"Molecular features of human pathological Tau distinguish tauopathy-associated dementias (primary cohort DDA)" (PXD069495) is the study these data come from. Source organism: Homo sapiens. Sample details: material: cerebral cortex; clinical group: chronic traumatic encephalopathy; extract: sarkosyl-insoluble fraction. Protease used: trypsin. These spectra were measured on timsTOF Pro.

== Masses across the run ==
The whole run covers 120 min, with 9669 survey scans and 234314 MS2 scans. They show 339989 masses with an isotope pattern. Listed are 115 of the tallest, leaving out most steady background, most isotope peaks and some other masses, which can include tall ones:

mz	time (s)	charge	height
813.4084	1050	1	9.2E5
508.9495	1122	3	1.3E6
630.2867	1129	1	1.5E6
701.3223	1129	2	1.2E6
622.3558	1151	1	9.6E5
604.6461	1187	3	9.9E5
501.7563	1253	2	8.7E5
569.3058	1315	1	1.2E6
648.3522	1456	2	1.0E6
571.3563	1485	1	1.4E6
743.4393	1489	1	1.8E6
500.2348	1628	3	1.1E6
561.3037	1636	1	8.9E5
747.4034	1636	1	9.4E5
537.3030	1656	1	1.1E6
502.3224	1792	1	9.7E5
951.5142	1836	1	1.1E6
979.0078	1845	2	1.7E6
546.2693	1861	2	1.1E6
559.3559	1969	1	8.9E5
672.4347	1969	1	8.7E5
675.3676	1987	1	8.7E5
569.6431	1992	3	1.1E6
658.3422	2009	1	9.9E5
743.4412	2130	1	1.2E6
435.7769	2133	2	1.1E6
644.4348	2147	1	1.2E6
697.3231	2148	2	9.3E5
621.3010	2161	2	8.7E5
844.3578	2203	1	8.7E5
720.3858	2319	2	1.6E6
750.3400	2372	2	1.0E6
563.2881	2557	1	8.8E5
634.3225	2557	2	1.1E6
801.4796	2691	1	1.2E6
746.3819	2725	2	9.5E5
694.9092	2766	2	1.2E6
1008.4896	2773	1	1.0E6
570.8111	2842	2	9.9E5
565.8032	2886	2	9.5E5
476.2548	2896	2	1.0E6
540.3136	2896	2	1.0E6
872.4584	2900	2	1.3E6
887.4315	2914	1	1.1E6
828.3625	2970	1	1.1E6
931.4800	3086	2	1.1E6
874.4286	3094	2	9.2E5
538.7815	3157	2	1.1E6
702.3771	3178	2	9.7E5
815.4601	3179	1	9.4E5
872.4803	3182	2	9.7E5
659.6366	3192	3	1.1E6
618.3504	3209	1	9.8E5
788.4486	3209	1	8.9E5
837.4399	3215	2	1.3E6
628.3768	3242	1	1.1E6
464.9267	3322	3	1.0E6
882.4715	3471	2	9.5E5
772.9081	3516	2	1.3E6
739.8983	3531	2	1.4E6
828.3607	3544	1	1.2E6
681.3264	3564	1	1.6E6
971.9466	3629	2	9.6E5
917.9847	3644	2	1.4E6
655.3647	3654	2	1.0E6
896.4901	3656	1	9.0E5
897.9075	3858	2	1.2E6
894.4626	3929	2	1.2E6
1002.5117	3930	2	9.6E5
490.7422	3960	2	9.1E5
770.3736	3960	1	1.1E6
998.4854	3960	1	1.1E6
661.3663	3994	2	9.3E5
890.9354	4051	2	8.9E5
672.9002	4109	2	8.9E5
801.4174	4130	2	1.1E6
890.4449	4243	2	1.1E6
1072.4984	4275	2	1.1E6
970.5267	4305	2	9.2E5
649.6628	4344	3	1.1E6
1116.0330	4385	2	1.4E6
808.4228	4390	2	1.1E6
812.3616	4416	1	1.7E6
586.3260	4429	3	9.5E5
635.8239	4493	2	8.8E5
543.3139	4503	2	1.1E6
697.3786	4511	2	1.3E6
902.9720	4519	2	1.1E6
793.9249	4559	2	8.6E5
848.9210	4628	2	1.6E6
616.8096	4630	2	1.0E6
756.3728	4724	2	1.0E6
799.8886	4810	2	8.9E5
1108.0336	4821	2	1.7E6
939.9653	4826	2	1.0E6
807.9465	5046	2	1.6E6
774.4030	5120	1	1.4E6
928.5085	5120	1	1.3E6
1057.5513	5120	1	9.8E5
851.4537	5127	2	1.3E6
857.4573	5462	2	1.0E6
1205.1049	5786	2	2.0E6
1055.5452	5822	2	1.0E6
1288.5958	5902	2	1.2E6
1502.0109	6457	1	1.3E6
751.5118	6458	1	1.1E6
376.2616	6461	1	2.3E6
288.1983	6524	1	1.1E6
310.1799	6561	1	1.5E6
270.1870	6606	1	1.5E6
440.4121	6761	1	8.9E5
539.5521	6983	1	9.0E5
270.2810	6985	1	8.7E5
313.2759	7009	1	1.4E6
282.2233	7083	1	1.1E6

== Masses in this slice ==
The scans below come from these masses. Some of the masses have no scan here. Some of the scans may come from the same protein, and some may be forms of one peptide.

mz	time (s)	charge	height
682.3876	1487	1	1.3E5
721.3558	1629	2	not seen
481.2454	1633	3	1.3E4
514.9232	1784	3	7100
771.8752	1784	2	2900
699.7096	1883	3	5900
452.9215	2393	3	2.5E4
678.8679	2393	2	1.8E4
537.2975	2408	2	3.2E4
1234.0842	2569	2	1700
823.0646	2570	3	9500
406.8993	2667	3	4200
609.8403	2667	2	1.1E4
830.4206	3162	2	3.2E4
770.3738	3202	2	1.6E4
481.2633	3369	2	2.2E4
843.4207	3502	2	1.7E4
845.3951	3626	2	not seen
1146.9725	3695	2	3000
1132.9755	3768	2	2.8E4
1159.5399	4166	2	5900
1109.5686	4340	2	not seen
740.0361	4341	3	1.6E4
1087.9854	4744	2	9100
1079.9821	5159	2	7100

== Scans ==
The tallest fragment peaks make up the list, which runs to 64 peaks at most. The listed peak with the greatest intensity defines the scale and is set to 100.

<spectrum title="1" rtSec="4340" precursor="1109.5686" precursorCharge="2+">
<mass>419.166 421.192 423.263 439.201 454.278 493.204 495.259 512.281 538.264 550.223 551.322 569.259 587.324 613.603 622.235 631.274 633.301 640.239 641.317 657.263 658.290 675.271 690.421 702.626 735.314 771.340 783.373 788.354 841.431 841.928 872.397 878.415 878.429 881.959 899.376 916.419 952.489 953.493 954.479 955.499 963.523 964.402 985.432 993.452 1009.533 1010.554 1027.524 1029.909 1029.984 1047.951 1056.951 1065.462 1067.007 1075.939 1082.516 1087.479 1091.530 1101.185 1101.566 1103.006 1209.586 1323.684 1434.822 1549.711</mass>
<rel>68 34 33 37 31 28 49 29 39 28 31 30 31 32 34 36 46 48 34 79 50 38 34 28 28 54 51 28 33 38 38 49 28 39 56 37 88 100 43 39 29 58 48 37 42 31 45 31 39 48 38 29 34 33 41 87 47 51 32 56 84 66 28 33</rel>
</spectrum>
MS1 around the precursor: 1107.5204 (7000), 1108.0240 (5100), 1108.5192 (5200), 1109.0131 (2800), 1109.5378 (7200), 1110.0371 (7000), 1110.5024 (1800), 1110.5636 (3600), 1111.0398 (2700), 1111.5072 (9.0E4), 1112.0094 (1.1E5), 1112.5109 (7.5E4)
Annotated peaks:
ion	m/z
y4	512.281
y8	952.489
y10	1209.586
b4	439.201
b5	538.264
b8	783.373
b10	1009.533
y4-NH3	495.259
y16-NH3²⁺	881.959
y17-NH3²⁺	955.499
b4-H2O	421.192
b9-H2O	878.429
y8 M+1	953.493
Candidate sequences:
#1 GFSFVASSLIQEPSQQDLHK - 90%

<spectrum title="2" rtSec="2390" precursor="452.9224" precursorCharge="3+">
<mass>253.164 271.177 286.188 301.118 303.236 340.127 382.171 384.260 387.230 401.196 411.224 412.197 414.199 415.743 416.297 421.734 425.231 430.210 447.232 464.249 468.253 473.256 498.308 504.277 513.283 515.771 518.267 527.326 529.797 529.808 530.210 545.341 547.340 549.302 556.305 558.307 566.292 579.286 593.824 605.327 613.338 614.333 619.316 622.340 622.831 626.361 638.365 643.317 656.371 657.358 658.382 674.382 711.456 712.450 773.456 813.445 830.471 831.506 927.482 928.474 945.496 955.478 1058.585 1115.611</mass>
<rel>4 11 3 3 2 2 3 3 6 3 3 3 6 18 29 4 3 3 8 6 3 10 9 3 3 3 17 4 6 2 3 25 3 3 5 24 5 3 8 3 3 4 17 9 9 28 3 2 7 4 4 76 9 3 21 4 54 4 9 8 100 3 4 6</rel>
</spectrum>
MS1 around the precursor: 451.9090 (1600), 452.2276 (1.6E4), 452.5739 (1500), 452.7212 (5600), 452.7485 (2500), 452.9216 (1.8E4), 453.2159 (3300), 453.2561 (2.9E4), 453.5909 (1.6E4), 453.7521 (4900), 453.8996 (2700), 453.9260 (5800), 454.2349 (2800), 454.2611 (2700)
Annotated peaks:
ion	m/z
y3	416.297
y4	545.341
y5	674.382
y6	773.456
y6²⁺	387.230
y7	830.471
y7²⁺	415.743
y8	945.496
y8²⁺	473.256
y9	1058.585
y9²⁺	529.797
y10	1115.611
y10²⁺	558.307
y11²⁺	593.824
y12²⁺	622.340
y2-NH3	286.188
y4-H2O	527.326
y5-H2O	656.371
y5-NH3	657.358
y7-NH3	813.445
y8-H2O	927.482
y8-NH3	928.474
y8-H2O²⁺	464.249
y10-H2O²⁺	549.302
y12-H2O²⁺	613.338
b7-H2O	566.292
Candidate sequences:
#1 LGAGIDGVEEIKR - 99%
Likely co-fragmented peptide: LRLDQLTANSAR (3+, m/z 453.26): y4 447.232, b4 498.308, y5 518.267, y6 619.316, b5 626.361

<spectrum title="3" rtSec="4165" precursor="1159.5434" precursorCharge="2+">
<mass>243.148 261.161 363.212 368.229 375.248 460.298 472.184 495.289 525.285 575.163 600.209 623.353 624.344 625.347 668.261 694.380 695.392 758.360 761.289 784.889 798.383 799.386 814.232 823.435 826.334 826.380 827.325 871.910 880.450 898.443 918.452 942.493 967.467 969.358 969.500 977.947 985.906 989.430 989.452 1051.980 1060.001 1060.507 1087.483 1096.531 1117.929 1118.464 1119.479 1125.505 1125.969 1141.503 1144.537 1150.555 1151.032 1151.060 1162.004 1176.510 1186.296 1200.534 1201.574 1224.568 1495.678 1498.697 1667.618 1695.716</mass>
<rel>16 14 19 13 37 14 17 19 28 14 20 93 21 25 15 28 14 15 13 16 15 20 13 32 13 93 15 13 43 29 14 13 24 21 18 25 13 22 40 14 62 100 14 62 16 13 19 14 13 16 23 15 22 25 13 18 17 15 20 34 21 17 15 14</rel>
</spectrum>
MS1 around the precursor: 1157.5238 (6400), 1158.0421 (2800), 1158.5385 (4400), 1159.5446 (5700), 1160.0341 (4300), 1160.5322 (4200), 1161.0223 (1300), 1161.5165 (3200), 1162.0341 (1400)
Annotated peaks: none
Candidate sequences: no reliable match

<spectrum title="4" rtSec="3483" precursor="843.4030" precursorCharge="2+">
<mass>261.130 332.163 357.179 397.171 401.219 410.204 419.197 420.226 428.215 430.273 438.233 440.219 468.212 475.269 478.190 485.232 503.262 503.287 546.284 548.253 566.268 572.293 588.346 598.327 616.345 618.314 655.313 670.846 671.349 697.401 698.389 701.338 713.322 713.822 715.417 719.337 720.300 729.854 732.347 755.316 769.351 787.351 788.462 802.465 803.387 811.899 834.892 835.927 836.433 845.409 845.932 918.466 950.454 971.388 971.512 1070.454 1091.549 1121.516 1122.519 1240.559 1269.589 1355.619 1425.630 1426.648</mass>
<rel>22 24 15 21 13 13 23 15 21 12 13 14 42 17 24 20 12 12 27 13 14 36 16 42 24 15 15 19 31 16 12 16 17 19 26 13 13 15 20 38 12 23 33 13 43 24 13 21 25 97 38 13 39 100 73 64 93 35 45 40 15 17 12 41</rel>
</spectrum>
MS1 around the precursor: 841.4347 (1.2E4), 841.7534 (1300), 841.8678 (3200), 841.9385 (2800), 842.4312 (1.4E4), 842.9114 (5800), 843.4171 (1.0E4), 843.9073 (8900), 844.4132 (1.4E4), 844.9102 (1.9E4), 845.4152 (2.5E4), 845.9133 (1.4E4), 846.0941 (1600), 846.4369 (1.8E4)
Annotated peaks:
ion	m/z
y5	755.316
y7	971.388
y8	1070.454
y10	1240.559
y12	1425.630
y12²⁺	713.322
b5	503.262
b6	616.345
b7	715.417
b6-H2O	598.327
b7-H2O	697.401
b7-NH3	698.389
a5	475.269
a6	588.346
parent-NH3²⁺	834.892
y12²⁺ M+1	713.822
Candidate sequences:
#1 LFGQGLVSEC[Propionamide]NYER - 90%

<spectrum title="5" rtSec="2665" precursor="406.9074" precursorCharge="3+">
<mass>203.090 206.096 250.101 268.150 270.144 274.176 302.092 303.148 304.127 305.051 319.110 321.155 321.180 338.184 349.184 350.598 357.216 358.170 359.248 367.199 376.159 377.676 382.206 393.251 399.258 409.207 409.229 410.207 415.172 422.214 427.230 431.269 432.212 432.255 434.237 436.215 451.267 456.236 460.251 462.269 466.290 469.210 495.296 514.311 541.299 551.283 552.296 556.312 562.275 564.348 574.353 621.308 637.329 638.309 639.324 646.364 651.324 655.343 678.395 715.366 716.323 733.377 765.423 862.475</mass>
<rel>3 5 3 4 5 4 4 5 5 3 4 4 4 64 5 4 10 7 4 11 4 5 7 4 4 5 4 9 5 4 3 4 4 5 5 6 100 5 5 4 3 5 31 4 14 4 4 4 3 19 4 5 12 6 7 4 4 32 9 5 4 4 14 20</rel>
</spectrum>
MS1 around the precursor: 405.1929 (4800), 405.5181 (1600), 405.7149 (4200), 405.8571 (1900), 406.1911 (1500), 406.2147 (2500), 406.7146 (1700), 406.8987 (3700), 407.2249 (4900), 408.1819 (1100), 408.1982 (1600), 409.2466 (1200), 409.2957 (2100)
Annotated peaks:
ion	m/z
y2	338.184
y3	451.267
y4	564.348
y5	678.395
y6	765.423
y7	862.475
b3	357.216
b5	541.299
b6	655.343
y2-NH3	321.155
y3-NH3	434.237
b6-H2O	637.329
b8-H2O²⁺	432.255
internal-KPSN	427.230
Candidate sequences:
#1 DLKPSNILYR - 90%

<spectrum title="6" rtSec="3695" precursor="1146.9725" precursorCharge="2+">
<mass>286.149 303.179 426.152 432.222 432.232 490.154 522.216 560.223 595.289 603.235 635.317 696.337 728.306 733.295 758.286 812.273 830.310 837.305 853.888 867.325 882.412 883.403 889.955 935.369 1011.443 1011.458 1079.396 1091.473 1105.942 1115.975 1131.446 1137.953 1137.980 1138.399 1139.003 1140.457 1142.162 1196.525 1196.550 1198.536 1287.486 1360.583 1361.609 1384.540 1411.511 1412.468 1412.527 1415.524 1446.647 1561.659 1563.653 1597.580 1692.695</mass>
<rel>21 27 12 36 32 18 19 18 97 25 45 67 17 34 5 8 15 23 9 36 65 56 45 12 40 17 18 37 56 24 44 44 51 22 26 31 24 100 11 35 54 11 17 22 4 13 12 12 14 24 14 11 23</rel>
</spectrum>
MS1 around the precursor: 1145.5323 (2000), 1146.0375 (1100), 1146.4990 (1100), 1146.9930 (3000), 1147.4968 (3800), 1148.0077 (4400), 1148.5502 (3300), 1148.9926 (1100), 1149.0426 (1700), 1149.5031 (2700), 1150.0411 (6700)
Annotated peaks:
ion	m/z
y2	303.179
y3	432.222
y4	595.289
y5	696.337
y6	882.412
y7	1011.458
y9	1196.525
y11	1446.647
y12	1561.659
b4	490.154
b5	603.235
b12	1411.511
b13	1597.580
y2-NH3	286.149
b9-H2O	1079.396
parent-H2O²⁺	1137.953
Candidate sequences:
#1 [Formyl]-TMNDLEDSYGQEWTYEQR - 70%
#2 T[Formyl]MNDLEDSYGQEWTYEQR - 10%

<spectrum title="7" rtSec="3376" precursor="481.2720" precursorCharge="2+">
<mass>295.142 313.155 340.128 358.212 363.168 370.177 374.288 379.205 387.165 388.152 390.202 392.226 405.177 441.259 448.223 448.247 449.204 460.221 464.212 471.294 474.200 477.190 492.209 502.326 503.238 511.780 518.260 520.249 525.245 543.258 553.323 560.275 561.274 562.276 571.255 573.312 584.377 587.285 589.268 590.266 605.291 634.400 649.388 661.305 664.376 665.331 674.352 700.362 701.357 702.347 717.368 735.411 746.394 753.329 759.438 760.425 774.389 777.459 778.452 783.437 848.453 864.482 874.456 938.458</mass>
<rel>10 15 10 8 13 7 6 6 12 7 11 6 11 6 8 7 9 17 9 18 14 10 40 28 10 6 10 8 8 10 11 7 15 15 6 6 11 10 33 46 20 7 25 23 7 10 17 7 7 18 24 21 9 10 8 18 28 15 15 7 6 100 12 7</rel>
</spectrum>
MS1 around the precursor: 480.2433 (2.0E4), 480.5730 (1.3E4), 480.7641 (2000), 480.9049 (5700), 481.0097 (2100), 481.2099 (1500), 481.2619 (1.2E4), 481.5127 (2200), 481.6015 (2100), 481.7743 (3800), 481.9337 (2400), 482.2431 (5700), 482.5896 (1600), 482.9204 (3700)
Annotated peaks:
ion	m/z
y4	502.326
y5	649.388
y6	777.459
y7	864.482
b3	313.155
b4	460.221
b5	589.268
b6	702.347
y6-H2O	759.438
y6-NH3	760.425
b3-H2O	295.142
b5-H2O	571.255
a6	674.352
internal-SQF	363.168
internal-QFE-H2O	387.165
internal-FEL	390.202
internal-QFE	405.177
internal-SQFE	492.209
internal-QFEL	518.260
Candidate sequences:
#1 PSQFELLK - 99%

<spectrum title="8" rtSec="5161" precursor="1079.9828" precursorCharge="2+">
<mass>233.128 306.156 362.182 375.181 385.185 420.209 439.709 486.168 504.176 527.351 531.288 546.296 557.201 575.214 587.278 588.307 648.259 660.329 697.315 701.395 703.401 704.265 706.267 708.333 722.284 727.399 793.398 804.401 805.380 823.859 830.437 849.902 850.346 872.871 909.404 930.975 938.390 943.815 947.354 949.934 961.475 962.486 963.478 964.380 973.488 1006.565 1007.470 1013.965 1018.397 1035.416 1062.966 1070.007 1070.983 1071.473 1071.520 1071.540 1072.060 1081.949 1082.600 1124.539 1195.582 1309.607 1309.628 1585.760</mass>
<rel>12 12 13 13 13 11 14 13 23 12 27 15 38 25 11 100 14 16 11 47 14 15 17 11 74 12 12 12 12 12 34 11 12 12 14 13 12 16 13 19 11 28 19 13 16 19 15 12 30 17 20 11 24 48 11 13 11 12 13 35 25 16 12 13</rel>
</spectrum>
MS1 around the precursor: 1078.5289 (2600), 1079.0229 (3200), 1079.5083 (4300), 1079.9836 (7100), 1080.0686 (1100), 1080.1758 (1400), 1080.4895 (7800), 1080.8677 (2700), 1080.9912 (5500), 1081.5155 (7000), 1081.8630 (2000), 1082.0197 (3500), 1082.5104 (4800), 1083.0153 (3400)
Annotated peaks:
ion	m/z
y5	531.288
y6	588.307
y7	701.395
y8	830.437
y9	961.475
y10	1124.539
y11	1195.582
y12	1309.628
y17²⁺	949.934
b4	504.176
b5	575.214
b6	722.284
b7	850.346
b8	964.380
b9	1035.416
b4-H2O	486.168
b5-H2O	557.201
b6-H2O	704.265
b8-NH3	947.354
b9-NH3	1018.397
parent-H2O²⁺	1070.983
parent-NH3²⁺	1071.473
Candidate sequences:
#1 EMQDAFQNAYMELGGLGER - 99%

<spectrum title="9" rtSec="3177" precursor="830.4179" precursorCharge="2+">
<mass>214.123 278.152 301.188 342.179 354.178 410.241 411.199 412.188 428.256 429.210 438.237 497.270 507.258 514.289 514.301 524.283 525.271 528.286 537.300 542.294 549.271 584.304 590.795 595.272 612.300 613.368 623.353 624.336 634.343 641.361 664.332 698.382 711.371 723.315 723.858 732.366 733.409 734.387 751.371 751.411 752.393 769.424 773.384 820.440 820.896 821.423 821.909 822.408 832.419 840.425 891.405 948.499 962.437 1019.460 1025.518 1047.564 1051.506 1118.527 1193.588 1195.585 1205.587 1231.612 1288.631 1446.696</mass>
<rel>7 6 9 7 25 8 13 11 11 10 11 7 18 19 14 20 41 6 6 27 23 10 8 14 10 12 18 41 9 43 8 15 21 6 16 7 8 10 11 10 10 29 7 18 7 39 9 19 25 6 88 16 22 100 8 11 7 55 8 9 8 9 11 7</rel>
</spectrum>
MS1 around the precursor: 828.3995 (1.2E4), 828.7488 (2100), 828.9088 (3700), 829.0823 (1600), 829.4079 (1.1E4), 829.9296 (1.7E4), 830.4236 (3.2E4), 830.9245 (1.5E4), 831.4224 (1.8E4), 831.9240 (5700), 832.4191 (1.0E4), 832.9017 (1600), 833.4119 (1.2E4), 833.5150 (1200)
Annotated peaks:
ion	m/z
y2	278.152
y5	549.271
y6	723.315
y8	891.405
y9	962.437
y10	1019.460
y11	1118.527
y12	1231.612
y13	1288.631
y15	1446.696
y15²⁺	723.858
y16²⁺	773.384
b5	429.210
b6	542.294
b7	641.361
b8	698.382
b9	769.424
b4-H2O	354.178
b5-H2O	411.199
b5-NH3	412.188
b6-H2O	524.283
b6-NH3	525.271
b7-H2O	623.353
b7-NH3	624.336
b9-H2O	751.411
b9-NH3	752.393
a6	514.301
a7	613.368
parent-H2O²⁺	821.423
parent-NH3²⁺	821.909
Candidate sequences:
#1 NVGTGLVGAPAC[Propionamide]GDVMK - 99%

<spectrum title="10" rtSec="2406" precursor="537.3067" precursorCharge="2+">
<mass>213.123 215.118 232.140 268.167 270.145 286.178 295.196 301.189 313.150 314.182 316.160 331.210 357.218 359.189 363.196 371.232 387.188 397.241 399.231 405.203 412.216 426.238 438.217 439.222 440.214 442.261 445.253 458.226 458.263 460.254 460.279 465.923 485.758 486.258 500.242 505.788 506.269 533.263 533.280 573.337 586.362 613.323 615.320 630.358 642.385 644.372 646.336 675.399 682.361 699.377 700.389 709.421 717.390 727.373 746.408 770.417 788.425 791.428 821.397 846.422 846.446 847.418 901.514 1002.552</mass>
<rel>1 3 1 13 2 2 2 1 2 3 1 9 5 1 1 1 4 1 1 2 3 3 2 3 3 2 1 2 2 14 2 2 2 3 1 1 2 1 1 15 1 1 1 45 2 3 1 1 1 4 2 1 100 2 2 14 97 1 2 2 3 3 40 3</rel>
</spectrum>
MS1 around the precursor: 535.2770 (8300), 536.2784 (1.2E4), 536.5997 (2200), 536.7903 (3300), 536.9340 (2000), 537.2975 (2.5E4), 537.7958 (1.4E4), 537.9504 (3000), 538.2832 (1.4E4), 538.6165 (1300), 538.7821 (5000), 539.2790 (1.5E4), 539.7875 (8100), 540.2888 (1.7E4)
Annotated peaks:
ion	m/z
y2	232.140
y3	331.210
y4	460.254
y5	573.337
y6	630.358
y7	717.390
y8	788.425
y9	901.514
y10	1002.552
b3	286.178
b4	357.218
y2-NH3	215.118
y3-NH3	314.182
y6-NH3	613.323
y7-H2O	699.377
y8-H2O	770.417
y9-H2O²⁺	442.261
b3-H2O	268.167
b5-H2O	426.238
internal-SGLE	387.188
Candidate sequences:
#1 ATLASGLEVGR - 99%

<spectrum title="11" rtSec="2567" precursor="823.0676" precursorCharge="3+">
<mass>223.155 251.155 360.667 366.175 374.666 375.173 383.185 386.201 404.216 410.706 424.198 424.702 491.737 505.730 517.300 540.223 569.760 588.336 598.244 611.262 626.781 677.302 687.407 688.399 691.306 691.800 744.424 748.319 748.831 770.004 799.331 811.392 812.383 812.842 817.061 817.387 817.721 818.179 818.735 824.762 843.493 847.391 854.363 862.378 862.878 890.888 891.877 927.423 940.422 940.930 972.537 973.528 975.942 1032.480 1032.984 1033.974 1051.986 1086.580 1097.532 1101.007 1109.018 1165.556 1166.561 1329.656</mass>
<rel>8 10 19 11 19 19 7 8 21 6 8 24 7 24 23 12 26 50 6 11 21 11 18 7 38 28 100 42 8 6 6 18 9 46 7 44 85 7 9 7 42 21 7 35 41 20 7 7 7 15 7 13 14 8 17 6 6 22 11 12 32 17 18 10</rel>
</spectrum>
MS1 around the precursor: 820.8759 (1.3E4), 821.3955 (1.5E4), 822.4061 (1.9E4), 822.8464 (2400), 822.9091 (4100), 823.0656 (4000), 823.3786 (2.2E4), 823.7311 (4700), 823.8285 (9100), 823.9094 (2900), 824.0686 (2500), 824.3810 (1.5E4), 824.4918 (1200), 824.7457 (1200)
Annotated peaks:
ion	m/z
y3	404.216
y4	517.300
y5	588.336
y6	687.407
y7	744.424
y8	843.493
y9	972.537
y10	1086.580
y12	1329.656
y19²⁺	1109.018
y20²⁺	1165.556
b3	366.175
b4	540.223
b5	611.262
b6	748.319
b6²⁺	374.666
b7	847.391
b7²⁺	424.198
b8²⁺	505.730
b9²⁺	569.760
b10²⁺	626.781
b11²⁺	691.306
b13²⁺	812.842
b14²⁺	862.378
b15²⁺	890.888
b16²⁺	940.422
b17²⁺	975.942
b18²⁺	1032.480
y3-H2O	386.201
a2	223.155
parent-H2O³⁺	817.061
parent-NH3³⁺	817.387
parent-NH3³⁺ M+1	817.721
b14²⁺ M+1	862.878
b16²⁺ M+1	940.930
b18²⁺ M+1	1032.984
Candidate sequences:
#1 HIDC[Propionamide]AHVYQNENEVGVAIQEK - 99%

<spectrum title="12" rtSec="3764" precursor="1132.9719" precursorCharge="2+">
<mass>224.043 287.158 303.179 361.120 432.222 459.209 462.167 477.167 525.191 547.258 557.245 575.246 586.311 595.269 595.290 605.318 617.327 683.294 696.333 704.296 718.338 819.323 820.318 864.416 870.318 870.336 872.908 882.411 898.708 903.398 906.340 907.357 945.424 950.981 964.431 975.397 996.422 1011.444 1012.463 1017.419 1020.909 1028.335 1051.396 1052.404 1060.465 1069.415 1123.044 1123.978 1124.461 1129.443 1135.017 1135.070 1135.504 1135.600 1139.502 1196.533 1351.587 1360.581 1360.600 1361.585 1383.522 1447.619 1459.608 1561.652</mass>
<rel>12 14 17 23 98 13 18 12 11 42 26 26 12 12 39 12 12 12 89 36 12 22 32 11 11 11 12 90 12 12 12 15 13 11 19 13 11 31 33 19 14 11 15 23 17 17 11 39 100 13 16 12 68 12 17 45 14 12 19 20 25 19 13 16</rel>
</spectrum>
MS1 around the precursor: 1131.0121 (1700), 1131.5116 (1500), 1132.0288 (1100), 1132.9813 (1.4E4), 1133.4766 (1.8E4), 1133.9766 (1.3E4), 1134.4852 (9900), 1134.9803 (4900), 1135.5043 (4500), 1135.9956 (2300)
Annotated peaks:
ion	m/z
y2	303.179
y3	432.222
y4	595.290
y5	696.333
y6	882.411
y7	1011.444
y8	1139.502
y9	1196.533
y12	1561.652
b4	462.167
b5	575.246
b6	704.296
b7	819.323
b8	906.340
b9	1069.415
b12	1383.522
y6-H2O	864.416
b5-H2O	557.245
b9-H2O	1051.396
b9-NH3	1052.404
a5	547.258
parent-H2O²⁺	1123.978
parent-NH3²⁺	1124.461
internal-MND	361.120
Candidate sequences:
#1 TMNDLEDSYGQEWTYEQR - 99%

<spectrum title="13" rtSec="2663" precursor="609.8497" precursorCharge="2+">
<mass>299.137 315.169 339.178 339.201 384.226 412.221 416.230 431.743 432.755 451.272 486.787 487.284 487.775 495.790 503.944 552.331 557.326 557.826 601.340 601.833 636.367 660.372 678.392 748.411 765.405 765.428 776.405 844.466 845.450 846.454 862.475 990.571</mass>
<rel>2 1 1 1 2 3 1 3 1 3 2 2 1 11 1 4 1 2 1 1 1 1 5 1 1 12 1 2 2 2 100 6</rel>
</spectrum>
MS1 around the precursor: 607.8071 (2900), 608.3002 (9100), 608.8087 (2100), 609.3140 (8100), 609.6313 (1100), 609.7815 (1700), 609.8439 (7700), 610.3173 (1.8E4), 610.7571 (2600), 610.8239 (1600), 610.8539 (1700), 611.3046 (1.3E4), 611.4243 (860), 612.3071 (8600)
The same neutral mass as scan 5, in a different charge state and at about the same time. Recurring here: scan 5's y3, y5, y6 and y7.
Annotated peaks:
ion	m/z
y3	451.272
y5	678.392
y6	765.428
y7	862.475
y7²⁺	431.743
y8	990.571
y8²⁺	495.790
y9²⁺	552.331
y7-H2O	844.466
y7-NH3	845.450
y8-H2O²⁺	486.787
b3-H2O	339.201
internal-PSN	299.137
internal-PSNI	412.221
y8-H2O²⁺ M+1	487.284
y7-NH3 M+1	846.454
Candidate sequences:
#1 DLKPSNILYR - 99%

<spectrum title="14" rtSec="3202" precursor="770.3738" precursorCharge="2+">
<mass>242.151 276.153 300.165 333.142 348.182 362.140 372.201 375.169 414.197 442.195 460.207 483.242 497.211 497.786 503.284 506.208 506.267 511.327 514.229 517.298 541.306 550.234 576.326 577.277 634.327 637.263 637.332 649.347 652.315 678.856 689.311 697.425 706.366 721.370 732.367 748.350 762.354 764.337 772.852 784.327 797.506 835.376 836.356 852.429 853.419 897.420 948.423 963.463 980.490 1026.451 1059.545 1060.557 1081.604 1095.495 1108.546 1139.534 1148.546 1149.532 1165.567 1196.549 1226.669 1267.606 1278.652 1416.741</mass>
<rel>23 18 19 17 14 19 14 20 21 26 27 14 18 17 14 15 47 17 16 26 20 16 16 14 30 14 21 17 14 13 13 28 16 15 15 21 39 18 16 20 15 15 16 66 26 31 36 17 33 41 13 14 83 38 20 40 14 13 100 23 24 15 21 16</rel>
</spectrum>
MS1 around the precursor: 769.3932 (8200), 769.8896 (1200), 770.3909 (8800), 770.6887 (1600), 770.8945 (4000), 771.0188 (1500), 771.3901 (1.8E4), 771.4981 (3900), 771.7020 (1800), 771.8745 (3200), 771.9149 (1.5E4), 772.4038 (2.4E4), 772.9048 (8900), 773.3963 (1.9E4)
Annotated peaks:
ion	m/z
y4	506.267
y5	634.327
y7	852.429
y8	980.490
y9	1108.546
y10	1165.567
y11	1278.652
b3	375.169
b7	835.376
y8-NH3	963.463
y10-NH3	1148.546
Candidate sequences:
#1 SC[Propionamide]IGQQFAQMEVK - 99%

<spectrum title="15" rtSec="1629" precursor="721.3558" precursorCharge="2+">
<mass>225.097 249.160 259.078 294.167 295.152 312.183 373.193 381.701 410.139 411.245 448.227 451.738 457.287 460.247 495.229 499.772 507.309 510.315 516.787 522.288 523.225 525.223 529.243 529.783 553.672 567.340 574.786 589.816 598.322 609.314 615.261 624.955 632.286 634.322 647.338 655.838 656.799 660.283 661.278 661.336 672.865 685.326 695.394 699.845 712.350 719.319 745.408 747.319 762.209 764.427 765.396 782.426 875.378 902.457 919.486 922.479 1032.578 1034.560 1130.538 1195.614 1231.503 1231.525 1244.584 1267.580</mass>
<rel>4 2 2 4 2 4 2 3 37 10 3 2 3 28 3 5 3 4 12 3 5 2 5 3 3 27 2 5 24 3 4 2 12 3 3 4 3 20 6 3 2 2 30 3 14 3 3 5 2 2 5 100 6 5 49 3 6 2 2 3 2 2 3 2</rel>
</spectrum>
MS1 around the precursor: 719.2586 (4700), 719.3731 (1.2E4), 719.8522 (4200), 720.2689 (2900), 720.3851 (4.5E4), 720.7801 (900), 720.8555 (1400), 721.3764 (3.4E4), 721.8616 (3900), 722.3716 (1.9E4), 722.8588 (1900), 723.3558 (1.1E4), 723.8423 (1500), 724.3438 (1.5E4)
Annotated peaks:
ion	m/z
y2	312.183
y3	411.245
y4	510.315
y5	567.340
y6	695.394
y7	782.426
y8	919.486
y8²⁺	460.247
y9	1032.578
y9²⁺	516.787
y10	1195.614
y10²⁺	598.322
y11²⁺	655.838
b3	410.139
b4	523.225
b5	660.283
b6	747.319
b7	875.378
b10	1130.538
b11	1267.580
y2-H2O	294.167
y2-NH3	295.152
y7-H2O	764.427
y7-NH3	765.396
y8-NH3	902.457
y8-NH3²⁺	451.738
y10-NH3²⁺	589.816
a4	495.229
a5	632.286
a6	719.319
parent-H2O²⁺	712.350
internal-HS	225.097
internal-DYLH	529.243
Candidate sequences:
#1 MDYLHSQGVVHR - 99%

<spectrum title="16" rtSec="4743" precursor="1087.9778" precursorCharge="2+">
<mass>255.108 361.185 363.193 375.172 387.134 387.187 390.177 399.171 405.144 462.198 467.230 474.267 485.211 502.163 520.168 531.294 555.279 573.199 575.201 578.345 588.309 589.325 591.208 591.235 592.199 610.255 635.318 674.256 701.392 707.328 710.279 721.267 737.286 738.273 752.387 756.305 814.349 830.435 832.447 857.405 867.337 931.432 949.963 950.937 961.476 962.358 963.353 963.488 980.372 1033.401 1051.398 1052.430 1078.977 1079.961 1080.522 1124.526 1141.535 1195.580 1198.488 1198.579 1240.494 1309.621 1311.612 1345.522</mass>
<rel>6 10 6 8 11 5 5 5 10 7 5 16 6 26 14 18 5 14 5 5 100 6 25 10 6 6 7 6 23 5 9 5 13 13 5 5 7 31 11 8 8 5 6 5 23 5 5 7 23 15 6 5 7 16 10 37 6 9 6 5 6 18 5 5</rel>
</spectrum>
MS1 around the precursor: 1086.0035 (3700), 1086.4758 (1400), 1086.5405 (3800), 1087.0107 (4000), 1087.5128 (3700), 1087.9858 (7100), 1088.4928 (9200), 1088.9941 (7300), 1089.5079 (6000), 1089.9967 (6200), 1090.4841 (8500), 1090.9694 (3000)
Against scan 8, this peptide measures about 15.99 Da heavier. Shared peaks include that scan's y5, y6, y7, y8, y9, y10, y11 and y12. Shifted by that mass: scan 8's b4 to 520.168, b5 to 591.208, b6 to 738.273, b8 to 980.372, b9 to 1051.398.
Annotated peaks:
ion	m/z
y3	361.185
y4	474.267
y5	531.294
y6	588.309
y7	701.392
y8	830.435
y9	961.476
y10	1124.526
y11	1195.580
y12	1309.621
b3	405.144
b4	520.168
b5	591.208
b6	738.273
b8	980.372
b9	1051.398
b11	1345.522
b3-H2O	387.134
b4-H2O	502.163
b5-H2O	573.199
b8-H2O	962.358
b8-NH3	963.353
b9-H2O	1033.401
a6	710.279
parent-H2O²⁺	1078.977
internal-FQN	390.177
internal-QDAF	462.198
Candidate sequences:
#1 EM[Oxidation]QDAFQNAYMELGGLGER - 99%

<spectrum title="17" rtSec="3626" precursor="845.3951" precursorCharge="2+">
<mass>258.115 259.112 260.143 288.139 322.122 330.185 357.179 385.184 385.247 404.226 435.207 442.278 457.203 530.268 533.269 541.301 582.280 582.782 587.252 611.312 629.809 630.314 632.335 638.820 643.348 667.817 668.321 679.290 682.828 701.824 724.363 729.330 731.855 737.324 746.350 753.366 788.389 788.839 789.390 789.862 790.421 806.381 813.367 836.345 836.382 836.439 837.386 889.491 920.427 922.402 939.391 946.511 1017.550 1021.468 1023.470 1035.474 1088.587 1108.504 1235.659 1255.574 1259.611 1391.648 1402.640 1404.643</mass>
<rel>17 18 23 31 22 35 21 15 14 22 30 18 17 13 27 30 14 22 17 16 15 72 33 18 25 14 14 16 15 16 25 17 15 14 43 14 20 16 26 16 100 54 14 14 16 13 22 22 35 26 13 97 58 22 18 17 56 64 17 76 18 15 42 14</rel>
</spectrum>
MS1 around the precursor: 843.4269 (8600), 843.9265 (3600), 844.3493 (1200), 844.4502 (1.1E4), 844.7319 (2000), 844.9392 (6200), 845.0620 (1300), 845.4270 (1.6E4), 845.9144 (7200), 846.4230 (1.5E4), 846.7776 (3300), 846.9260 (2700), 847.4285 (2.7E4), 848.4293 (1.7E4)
Annotated peaks:
ion	m/z
y4	404.226
y5	533.269
y6	632.335
y7	806.381
y8	920.427
y9	1021.468
y10	1108.504
y11	1255.574
y12	1402.640
y12²⁺	701.824
y13²⁺	788.839
b2	288.139
b3	435.207
b4	582.280
a2	260.143
parent-H2O²⁺	836.382
Candidate sequences:
#1 IC[Propionamide]FFSTNC[Propionamide]VEGTAR - 99%

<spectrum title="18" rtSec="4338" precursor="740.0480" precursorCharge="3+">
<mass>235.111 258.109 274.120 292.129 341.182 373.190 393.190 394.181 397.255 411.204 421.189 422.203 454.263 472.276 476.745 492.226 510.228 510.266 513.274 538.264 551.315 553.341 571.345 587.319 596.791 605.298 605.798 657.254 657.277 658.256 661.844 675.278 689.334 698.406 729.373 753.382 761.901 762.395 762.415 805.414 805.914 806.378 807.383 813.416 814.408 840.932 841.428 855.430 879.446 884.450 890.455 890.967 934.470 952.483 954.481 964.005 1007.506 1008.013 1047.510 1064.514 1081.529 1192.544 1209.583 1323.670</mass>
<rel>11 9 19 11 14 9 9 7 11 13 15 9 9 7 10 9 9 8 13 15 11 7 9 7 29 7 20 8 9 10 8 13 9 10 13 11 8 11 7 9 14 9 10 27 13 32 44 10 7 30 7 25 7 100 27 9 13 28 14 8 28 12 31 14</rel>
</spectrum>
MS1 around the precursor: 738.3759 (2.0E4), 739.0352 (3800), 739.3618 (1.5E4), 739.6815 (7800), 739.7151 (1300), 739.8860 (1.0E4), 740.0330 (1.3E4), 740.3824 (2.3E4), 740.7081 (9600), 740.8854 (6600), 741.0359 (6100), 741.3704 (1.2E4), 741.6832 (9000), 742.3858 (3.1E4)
The same neutral mass as scan 1, in a different charge state and at about the same time. Recurring here: that scan's b5, y8 and y10.
Annotated peaks:
ion	m/z
y3	397.255
y7	855.430
y8	952.483
y8²⁺	476.745
y9	1081.529
y10	1209.583
y10²⁺	605.298
y11²⁺	661.844
y13²⁺	761.901
y14²⁺	805.414
y15²⁺	840.932
y16²⁺	890.455
y17²⁺	964.005
y18²⁺	1007.506
b3	292.129
b5	538.264
y8-H2O	934.470
y9-NH3	1064.514
y10-NH3	1192.544
y10-NH3²⁺	596.791
y13-NH3²⁺	753.382
b3-H2O	274.120
b4-H2O	421.189
internal-QE	258.109
y14²⁺ M+1	805.914
y15²⁺ M+1	841.428
y18²⁺ M+1	1008.013
Candidate sequences:
#1 GFSFVASSLIQEPSQQDLHK - 99%

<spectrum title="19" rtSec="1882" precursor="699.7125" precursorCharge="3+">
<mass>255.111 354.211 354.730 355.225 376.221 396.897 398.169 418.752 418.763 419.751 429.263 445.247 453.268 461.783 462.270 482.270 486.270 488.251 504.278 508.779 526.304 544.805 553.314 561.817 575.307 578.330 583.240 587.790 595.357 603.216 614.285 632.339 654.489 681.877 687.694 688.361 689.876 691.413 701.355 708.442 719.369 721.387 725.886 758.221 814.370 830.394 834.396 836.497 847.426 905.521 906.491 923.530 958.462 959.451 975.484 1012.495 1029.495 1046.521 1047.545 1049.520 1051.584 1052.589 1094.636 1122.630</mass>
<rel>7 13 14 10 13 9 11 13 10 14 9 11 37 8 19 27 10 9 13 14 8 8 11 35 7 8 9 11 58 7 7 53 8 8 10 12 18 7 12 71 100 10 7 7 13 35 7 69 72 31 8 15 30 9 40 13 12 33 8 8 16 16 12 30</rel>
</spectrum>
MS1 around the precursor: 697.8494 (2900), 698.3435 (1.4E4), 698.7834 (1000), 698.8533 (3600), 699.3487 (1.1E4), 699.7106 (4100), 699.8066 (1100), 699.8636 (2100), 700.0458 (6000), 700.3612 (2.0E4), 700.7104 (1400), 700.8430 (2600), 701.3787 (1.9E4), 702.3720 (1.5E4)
Annotated peaks: none
Candidate sequences: unknown

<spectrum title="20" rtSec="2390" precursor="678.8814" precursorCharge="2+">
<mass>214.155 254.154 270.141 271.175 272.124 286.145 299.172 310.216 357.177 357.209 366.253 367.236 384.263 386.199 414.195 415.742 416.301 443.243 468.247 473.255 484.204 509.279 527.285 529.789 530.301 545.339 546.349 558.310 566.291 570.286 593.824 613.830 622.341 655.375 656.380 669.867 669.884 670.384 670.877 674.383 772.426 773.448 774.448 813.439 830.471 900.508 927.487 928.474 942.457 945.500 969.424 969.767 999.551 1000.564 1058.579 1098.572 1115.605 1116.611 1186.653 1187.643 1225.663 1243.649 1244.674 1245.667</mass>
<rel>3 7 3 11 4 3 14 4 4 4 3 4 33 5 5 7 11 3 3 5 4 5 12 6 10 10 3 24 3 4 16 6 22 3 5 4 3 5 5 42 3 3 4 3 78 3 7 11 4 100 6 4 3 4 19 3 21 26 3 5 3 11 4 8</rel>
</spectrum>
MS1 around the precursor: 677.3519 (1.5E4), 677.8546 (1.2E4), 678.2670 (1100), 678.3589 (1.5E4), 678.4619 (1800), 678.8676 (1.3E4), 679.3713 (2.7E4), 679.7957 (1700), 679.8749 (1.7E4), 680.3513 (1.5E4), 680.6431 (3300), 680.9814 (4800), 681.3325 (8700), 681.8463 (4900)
The same neutral mass as scan 2, at another charge and at about the same time. Recurring here: that scan's y8, y8²⁺, y9, y9²⁺, y10, y10²⁺, y11²⁺ and y12²⁺.
Annotated peaks:
ion	m/z
y3	416.301
y4	545.339
y5	674.383
y6	773.448
y7	830.471
y7²⁺	415.742
y8	945.500
y8²⁺	473.255
y9	1058.579
y9²⁺	529.789
y10	1115.605
y10²⁺	558.310
y11	1186.653
y11²⁺	593.824
y12	1243.649
y12²⁺	622.341
b4	299.172
b6	527.285
y5-H2O	656.380
y7-NH3	813.439
y8-H2O	927.487
y8-NH3	928.474
y10-NH3	1098.572
y12-H2O	1225.663
y12-NH3²⁺	613.830
b6-H2O	509.279
b7-H2O	566.291
a3	214.155
a4	271.175
parent-H2O²⁺	669.867
internal-DGV	272.124
internal-AGID	357.177
y10 M+1	1116.611
Candidate sequences:
#1 LGAGIDGVEEIKR - 99%

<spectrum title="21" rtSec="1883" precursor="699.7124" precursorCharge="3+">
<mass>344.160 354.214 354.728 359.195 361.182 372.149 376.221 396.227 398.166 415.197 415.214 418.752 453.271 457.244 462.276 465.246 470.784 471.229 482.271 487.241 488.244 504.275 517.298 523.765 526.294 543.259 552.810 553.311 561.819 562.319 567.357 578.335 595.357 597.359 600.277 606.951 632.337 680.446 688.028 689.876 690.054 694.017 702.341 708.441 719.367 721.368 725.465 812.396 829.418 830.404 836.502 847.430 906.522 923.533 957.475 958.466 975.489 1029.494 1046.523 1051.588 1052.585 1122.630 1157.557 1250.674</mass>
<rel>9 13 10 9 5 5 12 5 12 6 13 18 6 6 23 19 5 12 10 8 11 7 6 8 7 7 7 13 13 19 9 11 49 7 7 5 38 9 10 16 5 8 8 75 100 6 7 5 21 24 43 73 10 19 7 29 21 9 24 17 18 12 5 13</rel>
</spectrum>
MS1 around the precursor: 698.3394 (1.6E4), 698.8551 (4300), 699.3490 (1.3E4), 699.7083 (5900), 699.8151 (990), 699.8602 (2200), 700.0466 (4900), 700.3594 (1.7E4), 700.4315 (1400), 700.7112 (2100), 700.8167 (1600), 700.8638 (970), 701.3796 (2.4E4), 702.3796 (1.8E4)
Annotated peaks: none
Candidate sequences: no confident match

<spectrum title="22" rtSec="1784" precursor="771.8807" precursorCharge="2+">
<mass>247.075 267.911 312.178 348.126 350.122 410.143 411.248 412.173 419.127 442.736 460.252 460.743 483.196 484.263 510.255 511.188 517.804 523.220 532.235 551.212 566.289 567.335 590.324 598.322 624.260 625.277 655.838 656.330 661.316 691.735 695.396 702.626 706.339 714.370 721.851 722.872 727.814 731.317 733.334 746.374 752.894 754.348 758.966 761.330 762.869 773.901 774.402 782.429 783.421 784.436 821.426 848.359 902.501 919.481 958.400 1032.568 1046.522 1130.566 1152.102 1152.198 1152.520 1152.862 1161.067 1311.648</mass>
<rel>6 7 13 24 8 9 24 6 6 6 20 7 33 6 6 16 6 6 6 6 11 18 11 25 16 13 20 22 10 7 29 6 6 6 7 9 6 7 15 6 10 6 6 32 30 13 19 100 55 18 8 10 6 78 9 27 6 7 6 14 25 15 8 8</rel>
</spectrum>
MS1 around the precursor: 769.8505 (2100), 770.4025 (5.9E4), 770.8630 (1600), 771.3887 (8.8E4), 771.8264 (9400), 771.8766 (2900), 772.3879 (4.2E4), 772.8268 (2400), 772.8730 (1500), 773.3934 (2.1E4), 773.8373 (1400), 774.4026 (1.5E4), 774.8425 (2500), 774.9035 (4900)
Compared with scan 15, this peptide measures about 101.05 Da heavier. The peaks in common include scan 15's y5, y6, y7, y8, y8²⁺, y9, y10²⁺ and y11²⁺. Shifted by that mass: scan 15's b3 to 511.188 (b4 here), b4 to 624.260 (b5 here), b5 to 761.330 (b6 here), b6 to 848.359 (b7 here).
Annotated peaks:
ion	m/z
y2	312.178
y3	411.248
y5	567.335
y6	695.396
y7	782.429
y8	919.481
y8²⁺	460.252
y9	1032.568
y10²⁺	598.322
y11²⁺	655.838
b3	348.126
b4	511.188
b5	624.260
b6	761.330
b7	848.359
b8-H2O	958.400
a4	483.196
a6	733.334
parent-H2O²⁺	762.869
internal-MD	247.075
internal-MDYL	523.220
Candidate sequences:
#1 TMDYLHSQGVVHR - 99%

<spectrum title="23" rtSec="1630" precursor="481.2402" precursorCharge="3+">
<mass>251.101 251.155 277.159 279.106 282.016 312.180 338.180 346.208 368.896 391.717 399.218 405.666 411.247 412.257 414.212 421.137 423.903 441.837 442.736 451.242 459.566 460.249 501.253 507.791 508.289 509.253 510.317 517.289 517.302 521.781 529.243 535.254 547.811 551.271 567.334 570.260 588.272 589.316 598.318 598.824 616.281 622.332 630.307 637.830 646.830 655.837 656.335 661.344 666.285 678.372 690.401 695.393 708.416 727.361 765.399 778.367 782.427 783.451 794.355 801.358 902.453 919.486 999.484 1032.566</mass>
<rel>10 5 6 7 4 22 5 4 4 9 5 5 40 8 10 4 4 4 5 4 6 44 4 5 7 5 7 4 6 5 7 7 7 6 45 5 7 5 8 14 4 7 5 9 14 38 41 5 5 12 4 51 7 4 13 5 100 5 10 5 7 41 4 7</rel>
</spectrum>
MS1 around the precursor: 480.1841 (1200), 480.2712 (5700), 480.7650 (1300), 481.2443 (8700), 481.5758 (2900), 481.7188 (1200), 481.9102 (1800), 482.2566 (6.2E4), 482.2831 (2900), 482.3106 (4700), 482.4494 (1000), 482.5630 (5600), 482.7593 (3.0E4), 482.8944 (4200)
The same neutral mass as scan 15, in a different charge state and at about the same time. The peaks in common include scan 15's y5, y6, y7, y8, y8²⁺, y9, y10²⁺ and y11²⁺.
Annotated peaks:
ion	m/z
y2	312.180
y3	411.247
y4	510.317
y5	567.334
y6	695.393
y7	782.427
y7²⁺	391.717
y8	919.486
y8²⁺	460.249
y9	1032.566
y10²⁺	598.318
y10³⁺	399.218
y11²⁺	655.837
y6-NH3	678.372
y7-NH3	765.399
y8-NH3	902.453
y8-H2O²⁺	451.242
y9-H2O²⁺	507.791
y10-H2O²⁺	589.316
y11-H2O²⁺	646.830
internal-LHS	338.180
internal-YLH	414.212
internal-DYLH	529.243
y11²⁺ M+1	656.335
Candidate sequences:
#1 MDYLHSQGVVHR - 99%

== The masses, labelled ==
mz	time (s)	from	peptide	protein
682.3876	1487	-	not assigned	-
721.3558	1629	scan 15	MDYLHSQGVVHR	RPS6KA2
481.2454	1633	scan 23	MDYLHSQGVVHR	RPS6KA2
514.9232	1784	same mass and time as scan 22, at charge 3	TMDYLHSQGVVHR	RPS6KA2
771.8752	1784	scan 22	TMDYLHSQGVVHR	RPS6KA2
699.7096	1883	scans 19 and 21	not assigned	-
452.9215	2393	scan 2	LGAGIDGVEEIKR	RPS6KA2
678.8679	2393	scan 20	LGAGIDGVEEIKR	RPS6KA2
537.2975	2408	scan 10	ATLASGLEVGR	ATP1A2
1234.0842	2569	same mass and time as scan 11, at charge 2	HIDC[Propionamide]AHVYQNENEVGVAIQEK	AKR1B1
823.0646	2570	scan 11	HIDC[Propionamide]AHVYQNENEVGVAIQEK	AKR1B1
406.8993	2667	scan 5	DLKPSNILYR	RPS6KA2
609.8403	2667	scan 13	DLKPSNILYR	RPS6KA2
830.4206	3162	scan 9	NVGTGLVGAPAC[Propionamide]GDVMK	ISCU
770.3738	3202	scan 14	SC[Propionamide]IGQQFAQMEVK	CYP46A1
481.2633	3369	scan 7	PSQFELLK	RPS6KA2 (or a close relative)
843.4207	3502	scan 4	LFGQGLVSEC[Propionamide]NYER	CYP46A1
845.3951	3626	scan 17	IC[Propionamide]FFSTNC[Propionamide]VEGTAR	ATP1A2 (or a close relative)
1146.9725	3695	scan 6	[Formyl]-TMNDLEDSYGQEWTYEQR (uncertain)	ATP1A2, if the peptide is right
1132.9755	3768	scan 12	TMNDLEDSYGQEWTYEQR	ATP1A2
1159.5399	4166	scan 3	not assigned	-
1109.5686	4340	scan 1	GFSFVASSLIQEPSQQDLHK	RPS6KA2
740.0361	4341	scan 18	GFSFVASSLIQEPSQQDLHK	RPS6KA2
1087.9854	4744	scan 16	EM[Oxidation]QDAFQNAYMELGGLGER	ATP1A2
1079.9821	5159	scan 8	EMQDAFQNAYMELGGLGER	ATP1A2

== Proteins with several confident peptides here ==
- Scans 1, 2, 5, 7, 13, 15, 18, 20, 22 and 23: 6 peptides of Ribosomal protein S6 kinase alpha-2 (RPS6KA2, Q15349). These scans cover residues 56-63, 302-314, 375-394 and 519-541 of its 733 residues. 1 of the peptides could also come from a close relative.
- Scans 4 and 14: 2 peptides of Cholesterol 24-hydroxylase (CYP46A1, Q9Y6A2). These scans cover residues 120-133 and 436-448 of its 500 residues.
- Scans 8, 10, 12, 16 and 17: 4 peptides of Sodium/potassium-transporting ATPase subunit alpha-2 (ATP1A2, P50993). These scans cover residues 240-253, 269-279, 530-548 and 891-908 of its 1020 residues. 1 of the peptides could also come from a close relative. Scan 6 may belong here too.